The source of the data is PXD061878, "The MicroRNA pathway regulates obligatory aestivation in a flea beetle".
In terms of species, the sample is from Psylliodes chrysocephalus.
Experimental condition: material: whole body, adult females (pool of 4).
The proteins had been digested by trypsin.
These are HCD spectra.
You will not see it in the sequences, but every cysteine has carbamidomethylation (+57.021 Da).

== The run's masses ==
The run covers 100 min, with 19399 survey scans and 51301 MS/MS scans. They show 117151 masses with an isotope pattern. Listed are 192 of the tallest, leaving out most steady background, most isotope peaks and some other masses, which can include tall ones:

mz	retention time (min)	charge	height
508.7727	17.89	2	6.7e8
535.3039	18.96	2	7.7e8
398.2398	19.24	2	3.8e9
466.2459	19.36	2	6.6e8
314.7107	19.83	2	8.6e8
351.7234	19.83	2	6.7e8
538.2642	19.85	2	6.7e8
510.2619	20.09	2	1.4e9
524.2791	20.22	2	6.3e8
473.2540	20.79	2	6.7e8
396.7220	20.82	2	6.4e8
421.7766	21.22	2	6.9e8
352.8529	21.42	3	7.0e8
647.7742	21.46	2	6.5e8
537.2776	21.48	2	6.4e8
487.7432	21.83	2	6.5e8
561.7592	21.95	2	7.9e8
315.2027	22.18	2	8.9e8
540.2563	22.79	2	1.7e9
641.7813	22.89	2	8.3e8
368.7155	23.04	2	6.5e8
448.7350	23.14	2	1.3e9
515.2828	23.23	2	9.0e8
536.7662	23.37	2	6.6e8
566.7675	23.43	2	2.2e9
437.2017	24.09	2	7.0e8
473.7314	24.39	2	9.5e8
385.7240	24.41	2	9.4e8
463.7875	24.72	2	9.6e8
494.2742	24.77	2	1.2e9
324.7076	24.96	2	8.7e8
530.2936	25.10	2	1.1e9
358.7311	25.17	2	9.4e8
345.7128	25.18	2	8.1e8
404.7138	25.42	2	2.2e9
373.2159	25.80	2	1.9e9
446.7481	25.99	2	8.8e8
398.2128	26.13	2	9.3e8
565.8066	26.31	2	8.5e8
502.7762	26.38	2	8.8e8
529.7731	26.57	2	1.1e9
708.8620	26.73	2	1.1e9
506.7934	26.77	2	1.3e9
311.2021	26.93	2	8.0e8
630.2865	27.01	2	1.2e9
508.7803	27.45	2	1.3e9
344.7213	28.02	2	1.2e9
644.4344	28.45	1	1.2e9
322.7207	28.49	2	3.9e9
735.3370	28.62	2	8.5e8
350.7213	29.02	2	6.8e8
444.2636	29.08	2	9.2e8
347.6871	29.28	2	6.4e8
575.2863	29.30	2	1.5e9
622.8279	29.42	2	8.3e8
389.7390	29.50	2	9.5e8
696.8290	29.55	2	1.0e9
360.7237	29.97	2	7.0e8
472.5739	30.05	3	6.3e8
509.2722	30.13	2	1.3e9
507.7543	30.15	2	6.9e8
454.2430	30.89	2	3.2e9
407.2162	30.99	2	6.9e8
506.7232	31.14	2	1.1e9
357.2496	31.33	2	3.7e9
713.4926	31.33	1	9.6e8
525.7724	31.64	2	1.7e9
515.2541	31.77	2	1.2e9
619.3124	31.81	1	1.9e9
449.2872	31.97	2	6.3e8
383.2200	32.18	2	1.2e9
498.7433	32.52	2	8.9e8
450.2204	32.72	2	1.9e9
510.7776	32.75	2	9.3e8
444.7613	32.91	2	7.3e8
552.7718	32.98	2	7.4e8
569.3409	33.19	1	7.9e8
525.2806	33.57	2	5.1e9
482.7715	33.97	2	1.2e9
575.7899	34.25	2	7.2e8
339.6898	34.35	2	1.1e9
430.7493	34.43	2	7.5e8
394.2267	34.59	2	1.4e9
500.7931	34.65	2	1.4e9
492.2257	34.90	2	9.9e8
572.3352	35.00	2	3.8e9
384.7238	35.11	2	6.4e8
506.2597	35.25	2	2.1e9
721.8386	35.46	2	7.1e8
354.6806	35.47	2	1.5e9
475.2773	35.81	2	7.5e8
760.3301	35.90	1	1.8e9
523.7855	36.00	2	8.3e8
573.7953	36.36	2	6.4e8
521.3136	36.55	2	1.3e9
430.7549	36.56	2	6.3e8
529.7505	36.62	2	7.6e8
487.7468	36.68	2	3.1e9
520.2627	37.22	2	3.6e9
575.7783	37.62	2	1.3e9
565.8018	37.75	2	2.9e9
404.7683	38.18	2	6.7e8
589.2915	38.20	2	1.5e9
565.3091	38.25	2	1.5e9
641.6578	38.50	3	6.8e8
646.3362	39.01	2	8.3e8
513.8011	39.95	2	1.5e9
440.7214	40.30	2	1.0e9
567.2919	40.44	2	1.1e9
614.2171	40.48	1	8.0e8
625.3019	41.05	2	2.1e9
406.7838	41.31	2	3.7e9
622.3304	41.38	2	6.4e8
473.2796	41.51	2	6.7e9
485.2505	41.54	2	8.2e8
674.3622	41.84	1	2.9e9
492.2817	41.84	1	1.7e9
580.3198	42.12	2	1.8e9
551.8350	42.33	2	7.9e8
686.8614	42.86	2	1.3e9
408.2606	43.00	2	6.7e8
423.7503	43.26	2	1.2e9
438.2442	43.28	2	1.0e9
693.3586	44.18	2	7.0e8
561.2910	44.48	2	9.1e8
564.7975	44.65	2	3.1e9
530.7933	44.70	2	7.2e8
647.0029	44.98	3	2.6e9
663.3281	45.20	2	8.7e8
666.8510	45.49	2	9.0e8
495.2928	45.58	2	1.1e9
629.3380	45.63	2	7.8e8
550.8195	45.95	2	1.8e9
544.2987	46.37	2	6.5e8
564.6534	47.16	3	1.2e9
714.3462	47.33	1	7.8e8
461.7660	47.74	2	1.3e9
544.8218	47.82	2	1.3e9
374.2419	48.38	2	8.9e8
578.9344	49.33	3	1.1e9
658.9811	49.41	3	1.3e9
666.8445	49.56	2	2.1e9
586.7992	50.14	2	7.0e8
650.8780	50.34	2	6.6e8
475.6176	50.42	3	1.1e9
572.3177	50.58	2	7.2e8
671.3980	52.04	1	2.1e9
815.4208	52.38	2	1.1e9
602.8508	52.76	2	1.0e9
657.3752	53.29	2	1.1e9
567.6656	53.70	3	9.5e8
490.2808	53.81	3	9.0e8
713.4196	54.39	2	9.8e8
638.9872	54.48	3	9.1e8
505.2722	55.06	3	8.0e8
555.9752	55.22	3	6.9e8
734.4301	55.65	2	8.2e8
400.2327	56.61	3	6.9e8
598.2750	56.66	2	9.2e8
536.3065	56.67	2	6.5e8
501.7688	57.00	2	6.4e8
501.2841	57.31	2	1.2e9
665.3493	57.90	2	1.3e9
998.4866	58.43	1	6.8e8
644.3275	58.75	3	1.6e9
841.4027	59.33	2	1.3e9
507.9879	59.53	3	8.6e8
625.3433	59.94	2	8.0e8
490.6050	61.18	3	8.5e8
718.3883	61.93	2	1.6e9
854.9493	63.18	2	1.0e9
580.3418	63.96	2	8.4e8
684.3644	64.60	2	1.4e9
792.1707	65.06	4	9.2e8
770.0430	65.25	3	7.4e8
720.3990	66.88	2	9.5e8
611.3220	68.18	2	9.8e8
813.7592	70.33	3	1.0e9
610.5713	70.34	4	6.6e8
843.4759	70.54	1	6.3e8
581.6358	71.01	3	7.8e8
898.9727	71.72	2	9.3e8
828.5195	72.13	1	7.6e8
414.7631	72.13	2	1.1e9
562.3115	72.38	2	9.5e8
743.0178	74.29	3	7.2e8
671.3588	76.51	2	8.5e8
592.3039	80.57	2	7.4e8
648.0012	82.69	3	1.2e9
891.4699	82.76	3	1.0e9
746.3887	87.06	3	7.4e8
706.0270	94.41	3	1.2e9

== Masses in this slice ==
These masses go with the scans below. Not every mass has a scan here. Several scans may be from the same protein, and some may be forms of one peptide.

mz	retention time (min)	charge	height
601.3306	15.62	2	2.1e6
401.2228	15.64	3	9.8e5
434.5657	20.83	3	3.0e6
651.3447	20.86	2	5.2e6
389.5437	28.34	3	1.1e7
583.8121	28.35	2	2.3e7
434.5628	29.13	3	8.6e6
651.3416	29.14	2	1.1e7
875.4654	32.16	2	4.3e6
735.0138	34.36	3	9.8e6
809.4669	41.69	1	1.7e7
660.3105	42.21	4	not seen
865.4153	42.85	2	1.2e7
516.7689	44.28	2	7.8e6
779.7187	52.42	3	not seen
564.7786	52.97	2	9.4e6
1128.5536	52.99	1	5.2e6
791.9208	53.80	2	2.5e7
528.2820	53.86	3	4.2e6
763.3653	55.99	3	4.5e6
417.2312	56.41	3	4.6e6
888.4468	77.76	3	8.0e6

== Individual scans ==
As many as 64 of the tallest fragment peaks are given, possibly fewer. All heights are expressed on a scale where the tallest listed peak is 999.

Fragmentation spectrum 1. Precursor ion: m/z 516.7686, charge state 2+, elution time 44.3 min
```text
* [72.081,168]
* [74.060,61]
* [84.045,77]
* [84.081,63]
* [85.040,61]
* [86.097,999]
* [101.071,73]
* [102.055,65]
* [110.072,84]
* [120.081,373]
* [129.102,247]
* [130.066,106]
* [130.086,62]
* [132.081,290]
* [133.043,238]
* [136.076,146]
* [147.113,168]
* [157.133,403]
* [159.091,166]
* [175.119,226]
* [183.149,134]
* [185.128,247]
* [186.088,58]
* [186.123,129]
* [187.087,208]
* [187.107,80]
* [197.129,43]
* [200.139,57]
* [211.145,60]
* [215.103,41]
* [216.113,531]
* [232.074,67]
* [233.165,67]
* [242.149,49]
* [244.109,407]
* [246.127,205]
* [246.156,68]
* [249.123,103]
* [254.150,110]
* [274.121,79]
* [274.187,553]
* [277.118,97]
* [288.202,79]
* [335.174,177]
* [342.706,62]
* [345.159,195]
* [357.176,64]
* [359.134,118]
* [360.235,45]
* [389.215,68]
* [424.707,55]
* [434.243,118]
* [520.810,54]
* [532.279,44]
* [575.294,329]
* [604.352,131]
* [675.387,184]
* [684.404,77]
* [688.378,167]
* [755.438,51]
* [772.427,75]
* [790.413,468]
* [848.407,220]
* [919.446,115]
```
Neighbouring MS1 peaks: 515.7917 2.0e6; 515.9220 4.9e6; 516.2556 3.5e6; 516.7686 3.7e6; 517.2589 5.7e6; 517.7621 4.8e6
Match: LACIWDVR
How sure: 99%
Lower-ranked matches: none
From: Uncharacterized protein (PSYICH_LOCUS7926, A0A9P0CYH4)
Matched peaks: 72.081 [Imm-V], 86.097 [Imm-L/I], 133.043 [Imm-C(cam)], 157.133 [a(2)+], 159.091 [Imm-W], 175.119 [y(1)+], 185.128 [b(2)+], 274.187 [y(2)+], 345.159 [b(3)+], 389.215 [y(3)+], 424.707 [y(6)++], 575.294 [y(4)+], 688.378 [y(5)+], 848.407 [y(6)+], 919.446 [y(7)+]
Probable second peptide in the scan: GWDAGLVGMK, charge 2, m/z 517.26; its peaks: 147.113 [y(1)+], 244.109 [b(2)+], 335.174 [y(3)+], 359.134 [b(3)+], 434.243 [y(4)+], 604.352 [y(6)+], 675.387 [y(7)+], 790.413 [y(8)+]

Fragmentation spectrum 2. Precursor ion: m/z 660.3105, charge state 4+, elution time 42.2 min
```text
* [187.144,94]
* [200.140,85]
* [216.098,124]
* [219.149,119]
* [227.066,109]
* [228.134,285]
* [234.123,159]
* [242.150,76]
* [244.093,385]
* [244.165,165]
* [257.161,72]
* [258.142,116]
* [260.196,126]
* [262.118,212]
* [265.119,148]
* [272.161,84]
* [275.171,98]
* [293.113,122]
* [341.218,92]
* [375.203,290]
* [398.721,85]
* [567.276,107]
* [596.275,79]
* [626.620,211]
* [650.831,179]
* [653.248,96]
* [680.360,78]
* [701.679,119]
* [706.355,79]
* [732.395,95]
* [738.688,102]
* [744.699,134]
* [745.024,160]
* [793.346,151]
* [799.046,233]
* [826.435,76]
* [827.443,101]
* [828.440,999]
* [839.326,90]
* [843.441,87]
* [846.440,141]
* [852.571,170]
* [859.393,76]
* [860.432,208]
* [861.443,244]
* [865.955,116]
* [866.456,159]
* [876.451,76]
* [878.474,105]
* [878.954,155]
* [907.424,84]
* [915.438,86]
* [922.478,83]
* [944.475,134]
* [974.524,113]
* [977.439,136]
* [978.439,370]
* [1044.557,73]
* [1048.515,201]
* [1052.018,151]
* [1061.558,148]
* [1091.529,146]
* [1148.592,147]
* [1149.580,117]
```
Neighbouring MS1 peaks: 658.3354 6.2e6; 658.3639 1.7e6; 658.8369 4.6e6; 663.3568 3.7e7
Match: DQYESQMANNRHEIELLYEQK
How sure: 99%
Lower-ranked matches: none
From: Lamin (PSYICH_LOCUS3194, A0A9P0CK42)
Matched peaks: 216.098 [a(2)+], 227.066 [b(2)-NH3+], 244.093 [b(2)+], 257.161 [y(2)-H2O+], 258.142 [y(2)-NH3+], 275.171 [y(2)+], 567.276 [y(4)+], 680.360 [y(5)+], 701.679 [y(17)+++], 744.699 [y(18)+++], 799.046 [y(19)+++], 843.441 [y(13)++], 878.954 [y(14)++], 922.478 [y(7)+], 944.475 [y(15)++], 1052.018 [y(17)++]

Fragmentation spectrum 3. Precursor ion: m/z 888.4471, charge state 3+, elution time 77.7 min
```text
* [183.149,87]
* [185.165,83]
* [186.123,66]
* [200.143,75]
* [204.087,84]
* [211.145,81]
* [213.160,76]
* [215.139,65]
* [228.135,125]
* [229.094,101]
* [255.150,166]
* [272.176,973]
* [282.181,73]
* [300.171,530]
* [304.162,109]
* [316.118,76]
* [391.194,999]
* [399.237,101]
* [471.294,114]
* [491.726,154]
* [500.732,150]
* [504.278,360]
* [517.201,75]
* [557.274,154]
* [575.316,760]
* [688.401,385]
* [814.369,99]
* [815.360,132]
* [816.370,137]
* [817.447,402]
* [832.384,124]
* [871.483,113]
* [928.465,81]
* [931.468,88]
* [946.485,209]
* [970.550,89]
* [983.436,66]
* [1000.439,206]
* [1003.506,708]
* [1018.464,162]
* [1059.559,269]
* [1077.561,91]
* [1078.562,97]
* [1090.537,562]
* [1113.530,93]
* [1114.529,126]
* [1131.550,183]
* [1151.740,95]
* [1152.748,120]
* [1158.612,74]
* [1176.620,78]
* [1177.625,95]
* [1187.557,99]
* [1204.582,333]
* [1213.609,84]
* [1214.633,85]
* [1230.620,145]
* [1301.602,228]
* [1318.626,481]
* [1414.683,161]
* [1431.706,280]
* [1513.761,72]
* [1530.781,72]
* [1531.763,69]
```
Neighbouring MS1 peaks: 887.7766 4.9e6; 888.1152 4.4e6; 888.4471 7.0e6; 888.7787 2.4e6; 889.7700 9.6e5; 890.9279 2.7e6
Match: WIVGDNMTTLVLNNSGEEIAISER via the M+2 peak
How sure: 99%
Lower-ranked matches: none
From: Lamin (PSYICH_LOCUS3194, A0A9P0CK42)
Matched peaks: 185.165 [int IV-CO], 213.160 [int IV], 215.139 [int TL], 228.135 [int LN], 229.094 [int NN], 272.176 [a(2)+], 300.171 [b(2)+], 304.162 [y(2)+], 391.194 [y(3)+], 399.237 [b(3)+], 504.278 [y(4)+], 575.316 [y(5)+], 688.401 [y(6)+], 816.370 [b(7)+], 817.447 [y(7)+], 946.485 [y(8)+], 1003.506 [y(9)+], 1018.464 [b(9)+], 1090.537 [y(10)+], 1114.529 [b(10)-NH3+], 1131.550 [b(10)+], 1187.557 [y(11)-NH3+], 1204.582 [y(11)+], 1230.620 [b(11)+], 1301.602 [y(12)-NH3+], 1318.626 [y(12)+], 1414.683 [y(13)-NH3+], 1431.706 [y(13)+], 1513.761 [y(14)-NH3+], 1530.781 [y(14)+]

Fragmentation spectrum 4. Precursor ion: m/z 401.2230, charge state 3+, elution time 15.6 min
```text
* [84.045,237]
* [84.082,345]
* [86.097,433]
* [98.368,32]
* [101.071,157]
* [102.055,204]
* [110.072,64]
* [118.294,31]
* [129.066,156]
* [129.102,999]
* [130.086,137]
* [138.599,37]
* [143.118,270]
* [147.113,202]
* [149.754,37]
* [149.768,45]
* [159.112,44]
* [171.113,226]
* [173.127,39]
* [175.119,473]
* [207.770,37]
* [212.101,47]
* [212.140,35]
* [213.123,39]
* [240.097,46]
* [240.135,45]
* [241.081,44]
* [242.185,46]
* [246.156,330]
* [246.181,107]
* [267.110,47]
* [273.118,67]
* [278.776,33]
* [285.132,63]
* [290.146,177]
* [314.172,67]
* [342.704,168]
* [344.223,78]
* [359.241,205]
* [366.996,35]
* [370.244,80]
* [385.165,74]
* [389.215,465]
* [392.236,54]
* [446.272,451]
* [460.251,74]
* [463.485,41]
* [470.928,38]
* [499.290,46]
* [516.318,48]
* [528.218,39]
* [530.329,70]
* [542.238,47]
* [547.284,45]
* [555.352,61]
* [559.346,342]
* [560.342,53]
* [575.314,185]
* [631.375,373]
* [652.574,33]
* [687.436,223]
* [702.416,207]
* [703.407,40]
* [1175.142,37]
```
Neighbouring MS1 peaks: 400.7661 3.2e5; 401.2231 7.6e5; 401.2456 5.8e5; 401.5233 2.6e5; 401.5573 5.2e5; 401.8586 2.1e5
Match: KQLEQESLAR
How sure: 99%
Lower-ranked matches: none
From: Lamin (PSYICH_LOCUS3194, A0A9P0CK42)
Matched peaks: 84.045 [Imm-E-H2O], 84.082 [Imm-K-NH3], 86.097 [Imm-L/I], 101.071 [Imm-Q], 102.055 [Imm-E], 175.119 [y(1)+], 240.135 [b(2)-NH3+], 246.156 [y(2)+], 359.241 [y(3)+], 370.244 [b(3)+], 446.272 [y(4)+], 499.290 [b(4)+], 575.314 [y(5)+]

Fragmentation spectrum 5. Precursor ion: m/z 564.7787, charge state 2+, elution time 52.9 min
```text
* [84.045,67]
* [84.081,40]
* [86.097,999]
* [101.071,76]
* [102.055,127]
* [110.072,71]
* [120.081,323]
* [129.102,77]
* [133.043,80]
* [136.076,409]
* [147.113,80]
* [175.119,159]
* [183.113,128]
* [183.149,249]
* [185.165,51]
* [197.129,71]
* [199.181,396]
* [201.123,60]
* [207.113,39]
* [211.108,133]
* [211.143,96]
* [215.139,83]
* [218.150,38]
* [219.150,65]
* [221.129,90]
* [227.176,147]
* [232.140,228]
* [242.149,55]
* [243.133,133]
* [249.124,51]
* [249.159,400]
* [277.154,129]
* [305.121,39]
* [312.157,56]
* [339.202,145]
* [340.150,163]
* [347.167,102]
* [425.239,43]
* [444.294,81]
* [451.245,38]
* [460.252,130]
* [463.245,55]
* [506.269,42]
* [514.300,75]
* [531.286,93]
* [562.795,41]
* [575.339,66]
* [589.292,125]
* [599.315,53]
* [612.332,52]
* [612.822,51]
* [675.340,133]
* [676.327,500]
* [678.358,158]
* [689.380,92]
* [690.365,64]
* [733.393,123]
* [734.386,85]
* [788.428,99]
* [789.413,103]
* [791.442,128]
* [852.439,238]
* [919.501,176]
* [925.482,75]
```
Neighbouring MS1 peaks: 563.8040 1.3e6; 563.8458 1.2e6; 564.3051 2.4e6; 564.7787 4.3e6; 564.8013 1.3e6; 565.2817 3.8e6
Match: (pyro)-QVEISEIDGR
How sure: 99%
Lower-ranked matches: none
From: Lamin (PSYICH_LOCUS3194, A0A9P0CK42)
Matched peaks: 84.045 [a(1)+], 86.097 [Imm-L/I], 101.071 [Imm-Q], 102.055 [Imm-E], 175.119 [y(1)+], 183.113 [a(2)+], 211.108 [b(2)+], 232.140 [y(2)+], 312.157 [a(3)+], 340.150 [b(3)+], 347.167 [y(3)+], 460.252 [y(4)+], 589.292 [y(5)+], 676.327 [y(6)+], 789.413 [y(7)+]

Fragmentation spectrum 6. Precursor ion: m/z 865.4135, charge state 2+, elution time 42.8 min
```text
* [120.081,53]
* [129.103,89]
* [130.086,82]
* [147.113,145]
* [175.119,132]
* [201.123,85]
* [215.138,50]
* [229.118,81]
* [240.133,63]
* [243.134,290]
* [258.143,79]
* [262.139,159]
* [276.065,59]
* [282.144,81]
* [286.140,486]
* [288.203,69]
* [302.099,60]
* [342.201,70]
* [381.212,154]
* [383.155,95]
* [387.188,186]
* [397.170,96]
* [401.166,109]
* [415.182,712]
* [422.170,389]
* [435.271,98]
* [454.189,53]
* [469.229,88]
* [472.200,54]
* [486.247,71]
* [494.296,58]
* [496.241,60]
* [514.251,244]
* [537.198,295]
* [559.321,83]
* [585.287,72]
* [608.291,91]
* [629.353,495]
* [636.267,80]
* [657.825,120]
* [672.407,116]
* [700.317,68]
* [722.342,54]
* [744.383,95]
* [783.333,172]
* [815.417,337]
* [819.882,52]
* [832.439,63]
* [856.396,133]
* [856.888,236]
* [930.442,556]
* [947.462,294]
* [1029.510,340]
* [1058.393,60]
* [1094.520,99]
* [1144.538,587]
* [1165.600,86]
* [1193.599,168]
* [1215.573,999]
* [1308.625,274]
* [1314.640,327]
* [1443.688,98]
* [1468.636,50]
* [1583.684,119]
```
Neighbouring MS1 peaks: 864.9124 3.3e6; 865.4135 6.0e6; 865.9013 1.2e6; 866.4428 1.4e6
Match: GDIEVADVDADGHFIR via the M+1 peak
How sure: 99%
Lower-ranked matches: none
From: Lamin (PSYICH_LOCUS3194, A0A9P0CK42)
Matched peaks: 120.081 [Imm-F], 175.119 [y(1)+], 201.123 [int DI-CO], 215.138 [int IE-CO], 229.118 [int DI], 243.134 [int IE], 258.143 [a(3)+], 286.140 [b(3)+], 288.203 [y(2)+], 302.099 [int DAD], 342.201 [int IEV], 387.188 [a(4)+], 397.170 [b(4)-H2O+], 401.166 [int ADVD], 415.182 [b(4)+], 435.271 [y(3)+], 496.241 [b(5)-H2O+], 514.251 [b(5)+], 585.287 [b(6)+], 608.291 [y(11)++], 629.353 [y(5)+], 657.825 [y(12)++], 700.317 [b(7)+], 722.342 [y(13)++], 744.383 [y(6)+], 815.417 [y(7)+], 856.396 [precursor-NH3++], 930.442 [y(8)+], 1029.510 [y(9)+], 1144.538 [y(10)+], 1215.573 [y(11)+], 1314.640 [y(12)+], 1443.688 [y(13)+]

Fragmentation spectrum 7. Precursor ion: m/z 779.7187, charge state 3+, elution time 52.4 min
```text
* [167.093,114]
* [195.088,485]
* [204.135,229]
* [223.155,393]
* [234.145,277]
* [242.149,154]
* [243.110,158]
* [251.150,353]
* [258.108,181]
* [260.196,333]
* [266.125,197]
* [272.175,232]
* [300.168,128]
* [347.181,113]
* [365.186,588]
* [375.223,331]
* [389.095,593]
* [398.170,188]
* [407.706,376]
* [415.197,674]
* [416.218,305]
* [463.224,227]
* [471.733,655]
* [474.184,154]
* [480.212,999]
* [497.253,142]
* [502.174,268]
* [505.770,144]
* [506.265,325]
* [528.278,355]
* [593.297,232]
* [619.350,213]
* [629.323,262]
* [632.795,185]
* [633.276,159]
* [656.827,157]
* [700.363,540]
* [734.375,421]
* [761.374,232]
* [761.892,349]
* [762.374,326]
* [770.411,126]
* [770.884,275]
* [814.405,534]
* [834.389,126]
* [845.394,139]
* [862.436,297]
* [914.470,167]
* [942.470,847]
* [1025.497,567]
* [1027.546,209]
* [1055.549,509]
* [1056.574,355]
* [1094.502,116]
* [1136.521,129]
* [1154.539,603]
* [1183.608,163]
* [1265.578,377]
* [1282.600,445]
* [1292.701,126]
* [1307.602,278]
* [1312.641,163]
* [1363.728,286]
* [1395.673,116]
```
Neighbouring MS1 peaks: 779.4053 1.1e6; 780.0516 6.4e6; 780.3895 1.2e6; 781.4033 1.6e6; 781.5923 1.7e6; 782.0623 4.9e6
Match: LREETANQLQEYQDLMDIK
How sure: 99%
Lower-ranked matches: none
From: Lamin (PSYICH_LOCUS3194, A0A9P0CK42)
Matched peaks: 242.149 [int QL], 243.110 [int NQ], 258.108 [int QE], 260.196 [y(2)+], 375.223 [y(3)+], 407.706 [b(7)++], 463.224 [b(8)-NH3++], 471.733 [b(8)++], 506.265 [y(4)+], 528.278 [b(4)+], 619.350 [y(5)+], 629.323 [b(5)+], 632.795 [y(10)-H2O++], 656.827 [b(11)++], 700.363 [b(6)+], 734.375 [y(6)+], 762.374 [y(12)++], 814.405 [b(7)+], 862.436 [y(7)+], 914.470 [a(8)+], 942.470 [b(8)+], 1025.497 [y(8)+], 1027.546 [a(9)+], 1055.549 [b(9)+], 1136.521 [y(9)-H2O+], 1154.539 [y(9)+], 1183.608 [b(10)+], 1265.578 [y(10)-NH3+], 1282.600 [y(10)+], 1312.641 [b(11)+], 1395.673 [y(11)+]

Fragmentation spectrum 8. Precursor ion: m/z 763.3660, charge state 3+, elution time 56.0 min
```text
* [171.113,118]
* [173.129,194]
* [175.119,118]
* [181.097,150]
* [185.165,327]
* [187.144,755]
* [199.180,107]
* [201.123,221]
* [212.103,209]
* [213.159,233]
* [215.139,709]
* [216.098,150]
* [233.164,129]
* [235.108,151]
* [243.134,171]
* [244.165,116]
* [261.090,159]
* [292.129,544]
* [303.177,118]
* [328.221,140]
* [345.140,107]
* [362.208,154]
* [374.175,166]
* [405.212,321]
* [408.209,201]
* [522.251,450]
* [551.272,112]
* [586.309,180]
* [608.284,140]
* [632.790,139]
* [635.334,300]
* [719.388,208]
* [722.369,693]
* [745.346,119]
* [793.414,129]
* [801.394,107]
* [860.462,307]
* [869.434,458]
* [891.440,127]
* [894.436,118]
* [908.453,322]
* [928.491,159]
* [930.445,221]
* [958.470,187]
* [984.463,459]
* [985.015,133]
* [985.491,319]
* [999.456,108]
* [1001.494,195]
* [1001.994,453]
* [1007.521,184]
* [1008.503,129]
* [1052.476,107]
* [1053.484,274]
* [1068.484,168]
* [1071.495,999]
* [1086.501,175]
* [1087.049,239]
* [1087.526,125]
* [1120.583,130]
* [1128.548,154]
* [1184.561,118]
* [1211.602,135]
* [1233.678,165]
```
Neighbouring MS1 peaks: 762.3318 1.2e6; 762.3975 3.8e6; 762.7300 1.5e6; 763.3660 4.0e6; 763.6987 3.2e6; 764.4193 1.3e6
Match: TLLEESQESSLSDFSINSSSK
How sure: 99%
Lower-ranked matches: none
From: Lamin (PSYICH_LOCUS3194, A0A9P0CK42)
Matched peaks: 173.129 [int SL-CO], 187.144 [a(2)+], 201.123 [int SL], 215.139 [b(2)+], 216.098 [int SQ], 235.108 [int FS], 243.134 [int LE], 328.221 [b(3)+], 345.140 [int ESQ], 408.209 [y(4)+], 522.251 [y(5)+], 586.309 [b(5)+], 635.334 [y(6)+], 722.369 [y(7)+], 801.394 [b(7)+], 869.434 [y(8)+], 930.445 [b(8)+], 984.463 [y(9)+], 999.456 [b(9)-H2O+], 1053.484 [y(10)-H2O+], 1071.495 [y(10)+], 1086.501 [b(10)-H2O+], 1184.561 [y(11)+]

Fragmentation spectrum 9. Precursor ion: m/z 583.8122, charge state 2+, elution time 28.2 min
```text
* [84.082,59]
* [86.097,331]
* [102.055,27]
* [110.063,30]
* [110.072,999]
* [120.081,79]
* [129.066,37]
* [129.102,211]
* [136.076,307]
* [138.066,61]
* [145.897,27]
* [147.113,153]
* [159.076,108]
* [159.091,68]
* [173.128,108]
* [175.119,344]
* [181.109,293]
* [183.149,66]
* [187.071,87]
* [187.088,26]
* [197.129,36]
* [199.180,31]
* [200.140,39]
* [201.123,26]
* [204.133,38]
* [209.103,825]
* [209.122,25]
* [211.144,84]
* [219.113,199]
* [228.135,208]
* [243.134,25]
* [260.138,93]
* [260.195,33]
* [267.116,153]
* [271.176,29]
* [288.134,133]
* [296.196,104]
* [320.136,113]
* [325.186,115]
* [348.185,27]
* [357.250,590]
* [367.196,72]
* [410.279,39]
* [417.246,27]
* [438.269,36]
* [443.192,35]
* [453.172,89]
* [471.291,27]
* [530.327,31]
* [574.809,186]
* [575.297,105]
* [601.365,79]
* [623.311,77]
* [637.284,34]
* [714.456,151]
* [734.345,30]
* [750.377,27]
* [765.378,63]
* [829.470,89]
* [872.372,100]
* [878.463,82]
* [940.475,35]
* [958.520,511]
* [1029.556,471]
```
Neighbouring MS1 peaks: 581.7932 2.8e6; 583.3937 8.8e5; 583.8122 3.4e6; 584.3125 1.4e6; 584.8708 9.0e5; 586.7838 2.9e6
Match: HAEDLALLER
How sure: 99%
Lower-ranked matches: none
From: Lamin (PSYICH_LOCUS3194, A0A9P0CK42)
Matched peaks: 86.097 [Imm-L/I], 102.055 [Imm-E], 110.072 [Imm-H], 175.119 [y(1)+], 181.109 [a(2)+], 209.103 [b(2)+], 243.134 [int LE], 320.136 [b(3)-H2O+], 417.246 [y(3)+], 453.172 [b(4)+], 530.327 [y(4)+], 574.809 [precursor-H2O++], 575.297 [precursor-NH3++], 601.365 [y(5)+], 714.456 [y(6)+], 750.377 [b(7)+], 829.470 [y(7)+], 958.520 [y(8)+], 1029.556 [y(9)+]

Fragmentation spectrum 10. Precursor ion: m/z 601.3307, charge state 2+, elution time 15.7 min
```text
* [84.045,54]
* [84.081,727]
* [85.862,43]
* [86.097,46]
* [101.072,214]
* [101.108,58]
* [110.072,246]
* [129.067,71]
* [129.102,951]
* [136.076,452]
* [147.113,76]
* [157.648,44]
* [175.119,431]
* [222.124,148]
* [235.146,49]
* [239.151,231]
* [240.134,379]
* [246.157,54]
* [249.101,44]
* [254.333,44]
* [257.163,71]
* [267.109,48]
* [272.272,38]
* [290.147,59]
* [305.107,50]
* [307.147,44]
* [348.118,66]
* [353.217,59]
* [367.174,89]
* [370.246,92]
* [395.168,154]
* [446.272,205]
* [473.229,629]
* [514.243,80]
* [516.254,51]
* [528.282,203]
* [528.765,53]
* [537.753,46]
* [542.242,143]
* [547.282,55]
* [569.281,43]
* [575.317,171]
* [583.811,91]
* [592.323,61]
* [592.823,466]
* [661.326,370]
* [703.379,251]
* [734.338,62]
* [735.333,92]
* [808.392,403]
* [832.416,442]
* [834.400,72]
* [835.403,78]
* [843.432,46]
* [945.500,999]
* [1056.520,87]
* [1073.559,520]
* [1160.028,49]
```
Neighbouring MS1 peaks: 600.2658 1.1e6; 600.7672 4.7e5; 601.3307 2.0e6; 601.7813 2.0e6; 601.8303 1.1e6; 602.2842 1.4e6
The same neutral mass as scan 4, in a different charge state and at about the same time. Shared peaks include scan 4's b(3)+, y(1)+, y(2)+, y(4)+ and y(5)+.
Match: KQLEQESLAR
How sure: 99%
Lower-ranked matches: none
From: Lamin (PSYICH_LOCUS3194, A0A9P0CK42)
Matched peaks: 84.045 [Imm-E-H2O], 84.081 [Imm-K-NH3], 86.097 [Imm-L/I], 101.072 [Imm-Q], 101.108 [a(1)+], 175.119 [y(1)+], 239.151 [b(2)-H2O+], 240.134 [b(2)-NH3+], 246.157 [y(2)+], 257.163 [b(2)+], 353.217 [b(3)-NH3+], 370.246 [b(3)+], 446.272 [y(4)+], 528.282 [y(9)-H2O++], 528.765 [y(9)-NH3++], 575.317 [y(5)+], 592.323 [precursor-H2O++], 592.823 [precursor-NH3++], 703.379 [y(6)+], 832.416 [y(7)+], 843.432 [b(7)+], 945.500 [y(8)+], 1056.520 [y(9)-NH3+], 1073.559 [y(9)+]

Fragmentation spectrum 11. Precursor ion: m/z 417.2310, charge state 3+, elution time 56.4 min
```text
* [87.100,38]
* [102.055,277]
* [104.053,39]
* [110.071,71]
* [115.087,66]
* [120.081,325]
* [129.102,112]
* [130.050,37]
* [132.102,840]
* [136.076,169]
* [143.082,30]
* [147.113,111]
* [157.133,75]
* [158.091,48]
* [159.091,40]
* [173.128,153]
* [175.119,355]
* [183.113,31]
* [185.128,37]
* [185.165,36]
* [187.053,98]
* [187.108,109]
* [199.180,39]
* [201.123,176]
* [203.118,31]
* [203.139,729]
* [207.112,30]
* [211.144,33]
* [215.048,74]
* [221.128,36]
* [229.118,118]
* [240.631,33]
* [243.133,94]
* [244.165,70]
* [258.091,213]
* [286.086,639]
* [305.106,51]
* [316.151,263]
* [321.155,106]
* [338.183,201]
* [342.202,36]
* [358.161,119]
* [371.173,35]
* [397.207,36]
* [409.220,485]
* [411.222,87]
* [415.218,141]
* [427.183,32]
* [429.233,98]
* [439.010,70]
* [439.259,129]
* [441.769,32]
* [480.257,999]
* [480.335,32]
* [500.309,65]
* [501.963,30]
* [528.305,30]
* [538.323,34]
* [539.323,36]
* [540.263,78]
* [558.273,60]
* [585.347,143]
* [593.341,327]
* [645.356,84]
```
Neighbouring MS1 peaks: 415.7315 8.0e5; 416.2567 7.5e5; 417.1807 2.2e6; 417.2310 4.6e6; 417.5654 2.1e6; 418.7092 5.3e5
Match: VSLDLEIAAYR
How sure: 99%
Lower-ranked matches: none
From: Lamin (PSYICH_LOCUS3194, A0A9P0CK42)
Matched peaks: 102.055 [Imm-E], 136.076 [Imm-Y], 158.091 [y(1)-NH3+], 175.119 [y(1)+], 187.108 [b(2)+], 240.631 [y(4)++], 316.151 [int SLD], 321.155 [y(2)-NH3+], 338.183 [y(2)+], 342.202 [int LDL], 358.161 [int DLE], 397.207 [b(4)-H2O+], 409.220 [y(3)+], 415.218 [b(4)+], 429.233 [int SLDL], 480.257 [y(4)+], 500.309 [a(5)+], 528.305 [b(5)+], 593.341 [y(5)+]

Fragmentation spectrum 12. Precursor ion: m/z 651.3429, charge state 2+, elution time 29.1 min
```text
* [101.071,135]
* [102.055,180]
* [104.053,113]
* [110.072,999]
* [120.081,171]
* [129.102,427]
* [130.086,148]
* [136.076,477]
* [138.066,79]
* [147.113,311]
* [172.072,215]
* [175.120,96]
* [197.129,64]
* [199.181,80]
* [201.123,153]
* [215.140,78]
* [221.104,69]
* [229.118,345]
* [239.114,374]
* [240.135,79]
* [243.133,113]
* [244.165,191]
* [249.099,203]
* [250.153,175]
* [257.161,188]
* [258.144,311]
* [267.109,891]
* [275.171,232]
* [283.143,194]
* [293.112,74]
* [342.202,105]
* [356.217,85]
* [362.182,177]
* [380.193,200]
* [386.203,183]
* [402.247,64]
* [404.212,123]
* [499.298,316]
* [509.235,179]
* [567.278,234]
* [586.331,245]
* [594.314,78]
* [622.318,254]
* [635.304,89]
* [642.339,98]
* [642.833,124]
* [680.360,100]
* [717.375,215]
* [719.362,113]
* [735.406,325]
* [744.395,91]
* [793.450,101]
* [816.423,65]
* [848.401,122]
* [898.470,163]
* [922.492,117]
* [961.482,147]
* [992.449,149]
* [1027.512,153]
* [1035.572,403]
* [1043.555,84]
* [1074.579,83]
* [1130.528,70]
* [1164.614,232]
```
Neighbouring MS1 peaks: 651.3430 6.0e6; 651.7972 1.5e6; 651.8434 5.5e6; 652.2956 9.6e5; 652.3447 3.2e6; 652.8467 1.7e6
Relative to scan 2, this peptide measures about 1336.54 Da lighter. The peaks in common include that scan's y(2)+, y(4)+, y(5)+ and y(7)+.
Match: HEIELLYEQK
How sure: 99%
Lower-ranked matches: none
From: Lamin (PSYICH_LOCUS3194, A0A9P0CK42)
Matched peaks: 101.071 [Imm-Q], 102.055 [Imm-E], 110.072 [Imm-H], 129.102 [y(1)-H2O+], 130.086 [y(1)-NH3+], 136.076 [Imm-Y], 147.113 [y(1)+], 215.140 [int EI-CO], 239.114 [a(2)+], 243.133 [int EI], 249.099 [b(2)-H2O+], 257.161 [y(2)-H2O+], 258.144 [y(2)-NH3+], 267.109 [b(2)+], 275.171 [y(2)+], 293.112 [int YE], 356.217 [int IEL], 362.182 [b(3)-H2O+], 380.193 [b(3)+], 386.203 [y(3)-H2O+], 404.212 [y(3)+], 509.235 [b(4)+], 567.278 [y(4)+], 622.318 [b(5)+], 642.339 [precursor-H2O++], 642.833 [precursor-NH3++], 680.360 [y(5)+], 735.406 [b(6)+], 793.450 [y(6)+], 898.470 [b(7)+], 922.492 [y(7)+], 1027.512 [b(8)+], 1035.572 [y(8)+], 1164.614 [y(9)+]

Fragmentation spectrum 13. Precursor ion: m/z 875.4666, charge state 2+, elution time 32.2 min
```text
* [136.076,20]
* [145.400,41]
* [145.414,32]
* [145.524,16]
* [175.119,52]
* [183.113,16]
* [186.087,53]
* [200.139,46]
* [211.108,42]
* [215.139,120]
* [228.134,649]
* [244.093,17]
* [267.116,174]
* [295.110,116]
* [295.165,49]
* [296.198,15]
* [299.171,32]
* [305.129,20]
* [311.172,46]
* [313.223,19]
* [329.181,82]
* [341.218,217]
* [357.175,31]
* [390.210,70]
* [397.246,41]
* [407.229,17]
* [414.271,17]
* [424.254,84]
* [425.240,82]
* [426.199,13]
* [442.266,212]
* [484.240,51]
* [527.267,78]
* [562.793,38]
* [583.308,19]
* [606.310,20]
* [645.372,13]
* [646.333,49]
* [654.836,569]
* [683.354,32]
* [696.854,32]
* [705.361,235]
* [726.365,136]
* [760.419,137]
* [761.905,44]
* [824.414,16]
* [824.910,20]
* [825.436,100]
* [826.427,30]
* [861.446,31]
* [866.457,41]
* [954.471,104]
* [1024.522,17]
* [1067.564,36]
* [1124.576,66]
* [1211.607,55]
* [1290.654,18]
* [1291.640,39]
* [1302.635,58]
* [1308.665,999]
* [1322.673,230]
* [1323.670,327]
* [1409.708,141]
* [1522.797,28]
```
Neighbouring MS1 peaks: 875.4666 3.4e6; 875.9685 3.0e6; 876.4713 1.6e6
Match: LNITPSGLEVAQHSQR
How sure: 99%
Lower-ranked matches: none
From: Lamin (PSYICH_LOCUS3194, A0A9P0CK42)
Matched peaks: 175.119 [y(1)+], 200.139 [a(2)+], 211.108 [b(2)-NH3+], 215.139 [int IT], 228.134 [b(2)+], 299.171 [int VAQ], 311.172 [int NIT-H2O], 313.223 [a(3)+], 329.181 [int NIT], 341.218 [b(3)+], 390.210 [y(3)+], 414.271 [a(4)+], 424.254 [b(4)-H2O+], 425.240 [b(4)-NH3+], 442.266 [b(4)+], 484.240 [int PSGLE], 527.267 [y(4)+], 562.793 [y(10)++], 583.308 [int PSGLEV], 606.310 [y(11)++], 654.836 [y(12)++], 696.854 [y(13)-NH3++], 705.361 [y(13)++], 726.365 [y(6)+], 761.905 [y(14)++], 825.436 [y(7)+], 866.457 [precursor-H2O++], 954.471 [y(8)+], 1067.564 [y(9)+], 1124.576 [y(10)+], 1211.607 [y(11)+], 1290.654 [y(12)-H2O+], 1291.640 [y(12)-NH3+], 1308.665 [y(12)+], 1409.708 [y(13)+], 1522.797 [y(14)+]

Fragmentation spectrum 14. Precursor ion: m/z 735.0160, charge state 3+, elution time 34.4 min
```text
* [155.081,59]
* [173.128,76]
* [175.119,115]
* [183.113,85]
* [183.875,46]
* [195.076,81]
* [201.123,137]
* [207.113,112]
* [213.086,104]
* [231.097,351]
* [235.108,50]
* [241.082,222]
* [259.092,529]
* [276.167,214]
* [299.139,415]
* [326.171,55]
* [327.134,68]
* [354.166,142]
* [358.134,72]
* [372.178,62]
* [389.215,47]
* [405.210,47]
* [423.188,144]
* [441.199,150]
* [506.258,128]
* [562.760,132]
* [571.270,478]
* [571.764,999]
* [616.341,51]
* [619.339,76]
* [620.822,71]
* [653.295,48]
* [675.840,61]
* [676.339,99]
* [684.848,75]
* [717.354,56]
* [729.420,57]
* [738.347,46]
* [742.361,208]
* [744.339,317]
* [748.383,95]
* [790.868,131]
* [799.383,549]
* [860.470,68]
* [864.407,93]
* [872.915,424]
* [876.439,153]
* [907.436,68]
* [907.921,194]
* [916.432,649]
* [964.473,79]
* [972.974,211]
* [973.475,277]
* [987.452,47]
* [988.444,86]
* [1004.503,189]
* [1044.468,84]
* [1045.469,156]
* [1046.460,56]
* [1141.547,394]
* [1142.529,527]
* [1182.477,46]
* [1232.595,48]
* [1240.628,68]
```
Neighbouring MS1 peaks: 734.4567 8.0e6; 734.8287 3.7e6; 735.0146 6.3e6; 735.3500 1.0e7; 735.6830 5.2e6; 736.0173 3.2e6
Match: EELSFNDQVHQQELTETR
How sure: 99%
Lower-ranked matches: none
From: Lamin (PSYICH_LOCUS3194, A0A9P0CK42)
Matched peaks: 173.128 [int LS-CO], 175.119 [y(1)+], 183.113 [int LS-H2O], 201.123 [int LS], 207.113 [int SF-CO], 231.097 [a(2)+], 235.108 [int SF], 241.082 [b(2)-H2O+], 259.092 [b(2)+], 276.167 [y(2)+], 354.166 [b(3)-H2O+], 358.134 [int NDQ], 372.178 [b(3)+], 405.210 [y(3)+], 441.199 [b(4)-H2O+], 506.258 [y(4)+], 619.339 [y(5)+], 620.822 [y(10)++], 675.840 [y(11)-H2O++], 676.339 [y(11)-NH3++], 684.848 [y(11)++], 742.361 [y(12)++], 748.383 [y(6)+], 790.868 [y(13)-NH3++], 799.383 [y(13)++], 864.407 [y(14)-NH3++], 872.915 [y(14)++], 876.439 [y(7)+], 907.436 [y(15)-H2O++], 907.921 [y(15)-NH3++], 916.432 [y(15)++], 972.974 [y(16)++], 973.475 [y(16)++ 13C], 1004.503 [y(8)+], 1044.468 [b(9)-H2O+], 1240.628 [y(10)+]

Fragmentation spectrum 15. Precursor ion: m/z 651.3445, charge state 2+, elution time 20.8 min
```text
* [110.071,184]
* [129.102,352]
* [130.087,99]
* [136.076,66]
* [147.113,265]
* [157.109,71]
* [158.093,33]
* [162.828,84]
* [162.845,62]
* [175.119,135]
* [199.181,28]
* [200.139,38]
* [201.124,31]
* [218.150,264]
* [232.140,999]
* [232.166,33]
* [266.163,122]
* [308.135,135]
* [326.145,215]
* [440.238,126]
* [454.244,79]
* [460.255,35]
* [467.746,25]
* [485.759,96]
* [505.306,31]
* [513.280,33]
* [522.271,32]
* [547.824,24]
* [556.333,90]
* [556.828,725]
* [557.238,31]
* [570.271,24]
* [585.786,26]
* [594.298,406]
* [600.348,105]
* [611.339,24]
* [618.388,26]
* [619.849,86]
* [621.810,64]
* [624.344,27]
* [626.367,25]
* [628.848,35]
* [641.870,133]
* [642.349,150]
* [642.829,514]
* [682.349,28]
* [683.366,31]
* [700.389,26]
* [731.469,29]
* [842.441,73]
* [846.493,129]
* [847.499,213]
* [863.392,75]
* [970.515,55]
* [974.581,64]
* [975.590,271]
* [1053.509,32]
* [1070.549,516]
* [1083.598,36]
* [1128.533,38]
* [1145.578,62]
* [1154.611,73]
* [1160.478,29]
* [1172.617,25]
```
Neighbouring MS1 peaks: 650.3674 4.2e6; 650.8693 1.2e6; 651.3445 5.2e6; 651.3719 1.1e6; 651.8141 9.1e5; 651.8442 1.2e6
Relative to scan 5, the neutral mass is about 173.13 Da heavier. Recurring here: that scan's y(1)+, y(2)+ and y(4)+. Shifted by that mass: that scan's b(3)+ to 513.280 (b(4)+ here).
Match: RQVEISEIDGR
How sure: 99%
Lower-ranked matches: none
From: Lamin (PSYICH_LOCUS3194, A0A9P0CK42)
Matched peaks: 157.109 [y(1)-H2O+], 158.093 [y(1)-NH3+], 175.119 [y(1)+], 232.140 [y(2)+], 460.255 [y(4)+], 513.280 [b(4)+], 626.367 [b(5)+], 642.349 [precursor-H2O++], 642.829 [precursor-NH3++], 842.441 [b(7)+], 1053.509 [b(9)-NH3+], 1070.549 [b(9)+], 1145.578 [y(10)+]
Probable second peptide in the scan: TSHKDILSSIAK, charge 2, m/z 650.37; its peaks: 147.113 [y(1)+], 218.150 [y(2)+], 326.145 [b(3)+], 454.244 [b(4)+], 618.388 [y(6)+], 682.349 [b(6)+], 731.469 [y(7)+], 846.493 [y(8)+]

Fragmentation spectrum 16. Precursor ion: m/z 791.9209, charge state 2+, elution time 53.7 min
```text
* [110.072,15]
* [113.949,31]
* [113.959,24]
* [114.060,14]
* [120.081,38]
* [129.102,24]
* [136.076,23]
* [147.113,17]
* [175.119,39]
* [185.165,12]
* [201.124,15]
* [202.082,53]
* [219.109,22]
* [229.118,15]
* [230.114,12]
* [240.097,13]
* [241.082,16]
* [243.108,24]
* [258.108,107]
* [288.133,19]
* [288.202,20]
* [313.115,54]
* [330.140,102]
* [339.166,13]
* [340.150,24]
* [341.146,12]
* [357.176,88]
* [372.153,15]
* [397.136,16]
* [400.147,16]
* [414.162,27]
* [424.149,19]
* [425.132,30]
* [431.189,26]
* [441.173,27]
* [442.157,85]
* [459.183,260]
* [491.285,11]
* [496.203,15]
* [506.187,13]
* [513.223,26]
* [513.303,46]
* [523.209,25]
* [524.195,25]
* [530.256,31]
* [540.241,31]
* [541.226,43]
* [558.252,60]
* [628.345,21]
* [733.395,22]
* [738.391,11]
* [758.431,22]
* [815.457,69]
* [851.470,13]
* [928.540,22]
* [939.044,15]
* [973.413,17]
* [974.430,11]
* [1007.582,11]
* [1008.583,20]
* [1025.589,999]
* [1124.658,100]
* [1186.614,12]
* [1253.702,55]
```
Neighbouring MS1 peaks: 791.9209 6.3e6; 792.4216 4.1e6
Match: SNQEVPLGGWQVIR
How sure: 99%
Lower-ranked matches: none
From: Lamin (PSYICH_LOCUS3194, A0A9P0CK42)
Matched peaks: 175.119 [y(1)+], 201.124 [int EV-CO], 202.082 [b(2)+], 229.118 [int EV], 230.114 [int QE-CO], 240.097 [int QE-H2O], 243.108 [int NQ], 258.108 [int QE], 288.202 [y(2)+], 313.115 [b(3)-NH3+], 330.140 [b(3)+], 339.166 [int QEV-H2O], 357.176 [int QEV], 372.153 [int NQE], 431.189 [a(4)+], 441.173 [b(4)-H2O+], 442.157 [b(4)-NH3+], 459.183 [b(4)+], 513.303 [y(9)++], 530.256 [a(5)+], 540.241 [b(5)-H2O+], 541.226 [b(5)-NH3+], 558.252 [b(5)+], 758.431 [y(6)+], 815.457 [y(7)+], 928.540 [y(8)+], 1025.589 [y(9)+], 1124.658 [y(10)+], 1253.702 [y(11)+]

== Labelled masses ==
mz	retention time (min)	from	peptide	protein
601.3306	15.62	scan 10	KQLEQESLAR	Lamin (A0A9P0CK42)
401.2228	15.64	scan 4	KQLEQESLAR	Lamin (A0A9P0CK42)
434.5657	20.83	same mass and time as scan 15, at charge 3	RQVEISEIDGR	Lamin (A0A9P0CK42)
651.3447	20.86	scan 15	RQVEISEIDGR	Lamin (A0A9P0CK42)
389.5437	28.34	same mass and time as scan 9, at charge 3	HAEDLALLER	Lamin (A0A9P0CK42)
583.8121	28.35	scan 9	HAEDLALLER	Lamin (A0A9P0CK42)
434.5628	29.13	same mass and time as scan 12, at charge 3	HEIELLYEQK	Lamin (A0A9P0CK42)
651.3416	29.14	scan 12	HEIELLYEQK	Lamin (A0A9P0CK42)
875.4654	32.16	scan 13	LNITPSGLEVAQHSQR	Lamin (A0A9P0CK42)
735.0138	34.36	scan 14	EELSFNDQVHQQELTETR	Lamin (A0A9P0CK42)
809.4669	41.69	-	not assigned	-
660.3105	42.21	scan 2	DQYESQMANNRHEIELLYEQK	Lamin (A0A9P0CK42)
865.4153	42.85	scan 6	GDIEVADVDADGHFIR via the M+1 peak	Lamin (A0A9P0CK42)
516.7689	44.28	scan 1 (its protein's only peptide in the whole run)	LACIWDVR	Uncharacterized protein (A0A9P0CYH4) (rests on one peptide)
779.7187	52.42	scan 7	LREETANQLQEYQDLMDIK	Lamin (A0A9P0CK42)
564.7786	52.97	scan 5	(pyro)-QVEISEIDGR	Lamin (A0A9P0CK42)
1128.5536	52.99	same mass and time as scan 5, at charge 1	(pyro)-QVEISEIDGR	Lamin (A0A9P0CK42)
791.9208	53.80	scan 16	SNQEVPLGGWQVIR	Lamin (A0A9P0CK42)
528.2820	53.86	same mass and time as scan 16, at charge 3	SNQEVPLGGWQVIR	Lamin (A0A9P0CK42)
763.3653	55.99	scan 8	TLLEESQESSLSDFSINSSSK	Lamin (A0A9P0CK42)
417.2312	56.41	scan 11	VSLDLEIAAYR	Lamin (A0A9P0CK42)
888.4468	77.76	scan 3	WIVGDNMTTLVLNNSGEEIAISER via the M+2 peak	Lamin (A0A9P0CK42)

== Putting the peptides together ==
- Scans 2, 3, 4, 5, 6, 7, 8, 9, 10, 11, 12, 13, 14, 15 and 16: 14 peptides of Lamin (PSYICH_LOCUS3194, A0A9P0CK42). These scans cover residues 181-190, 202-219, 222-232, 250-270, 334-343, 348-377, 387-402, 420-456, 461-474 and 521-544 of its 584 residues.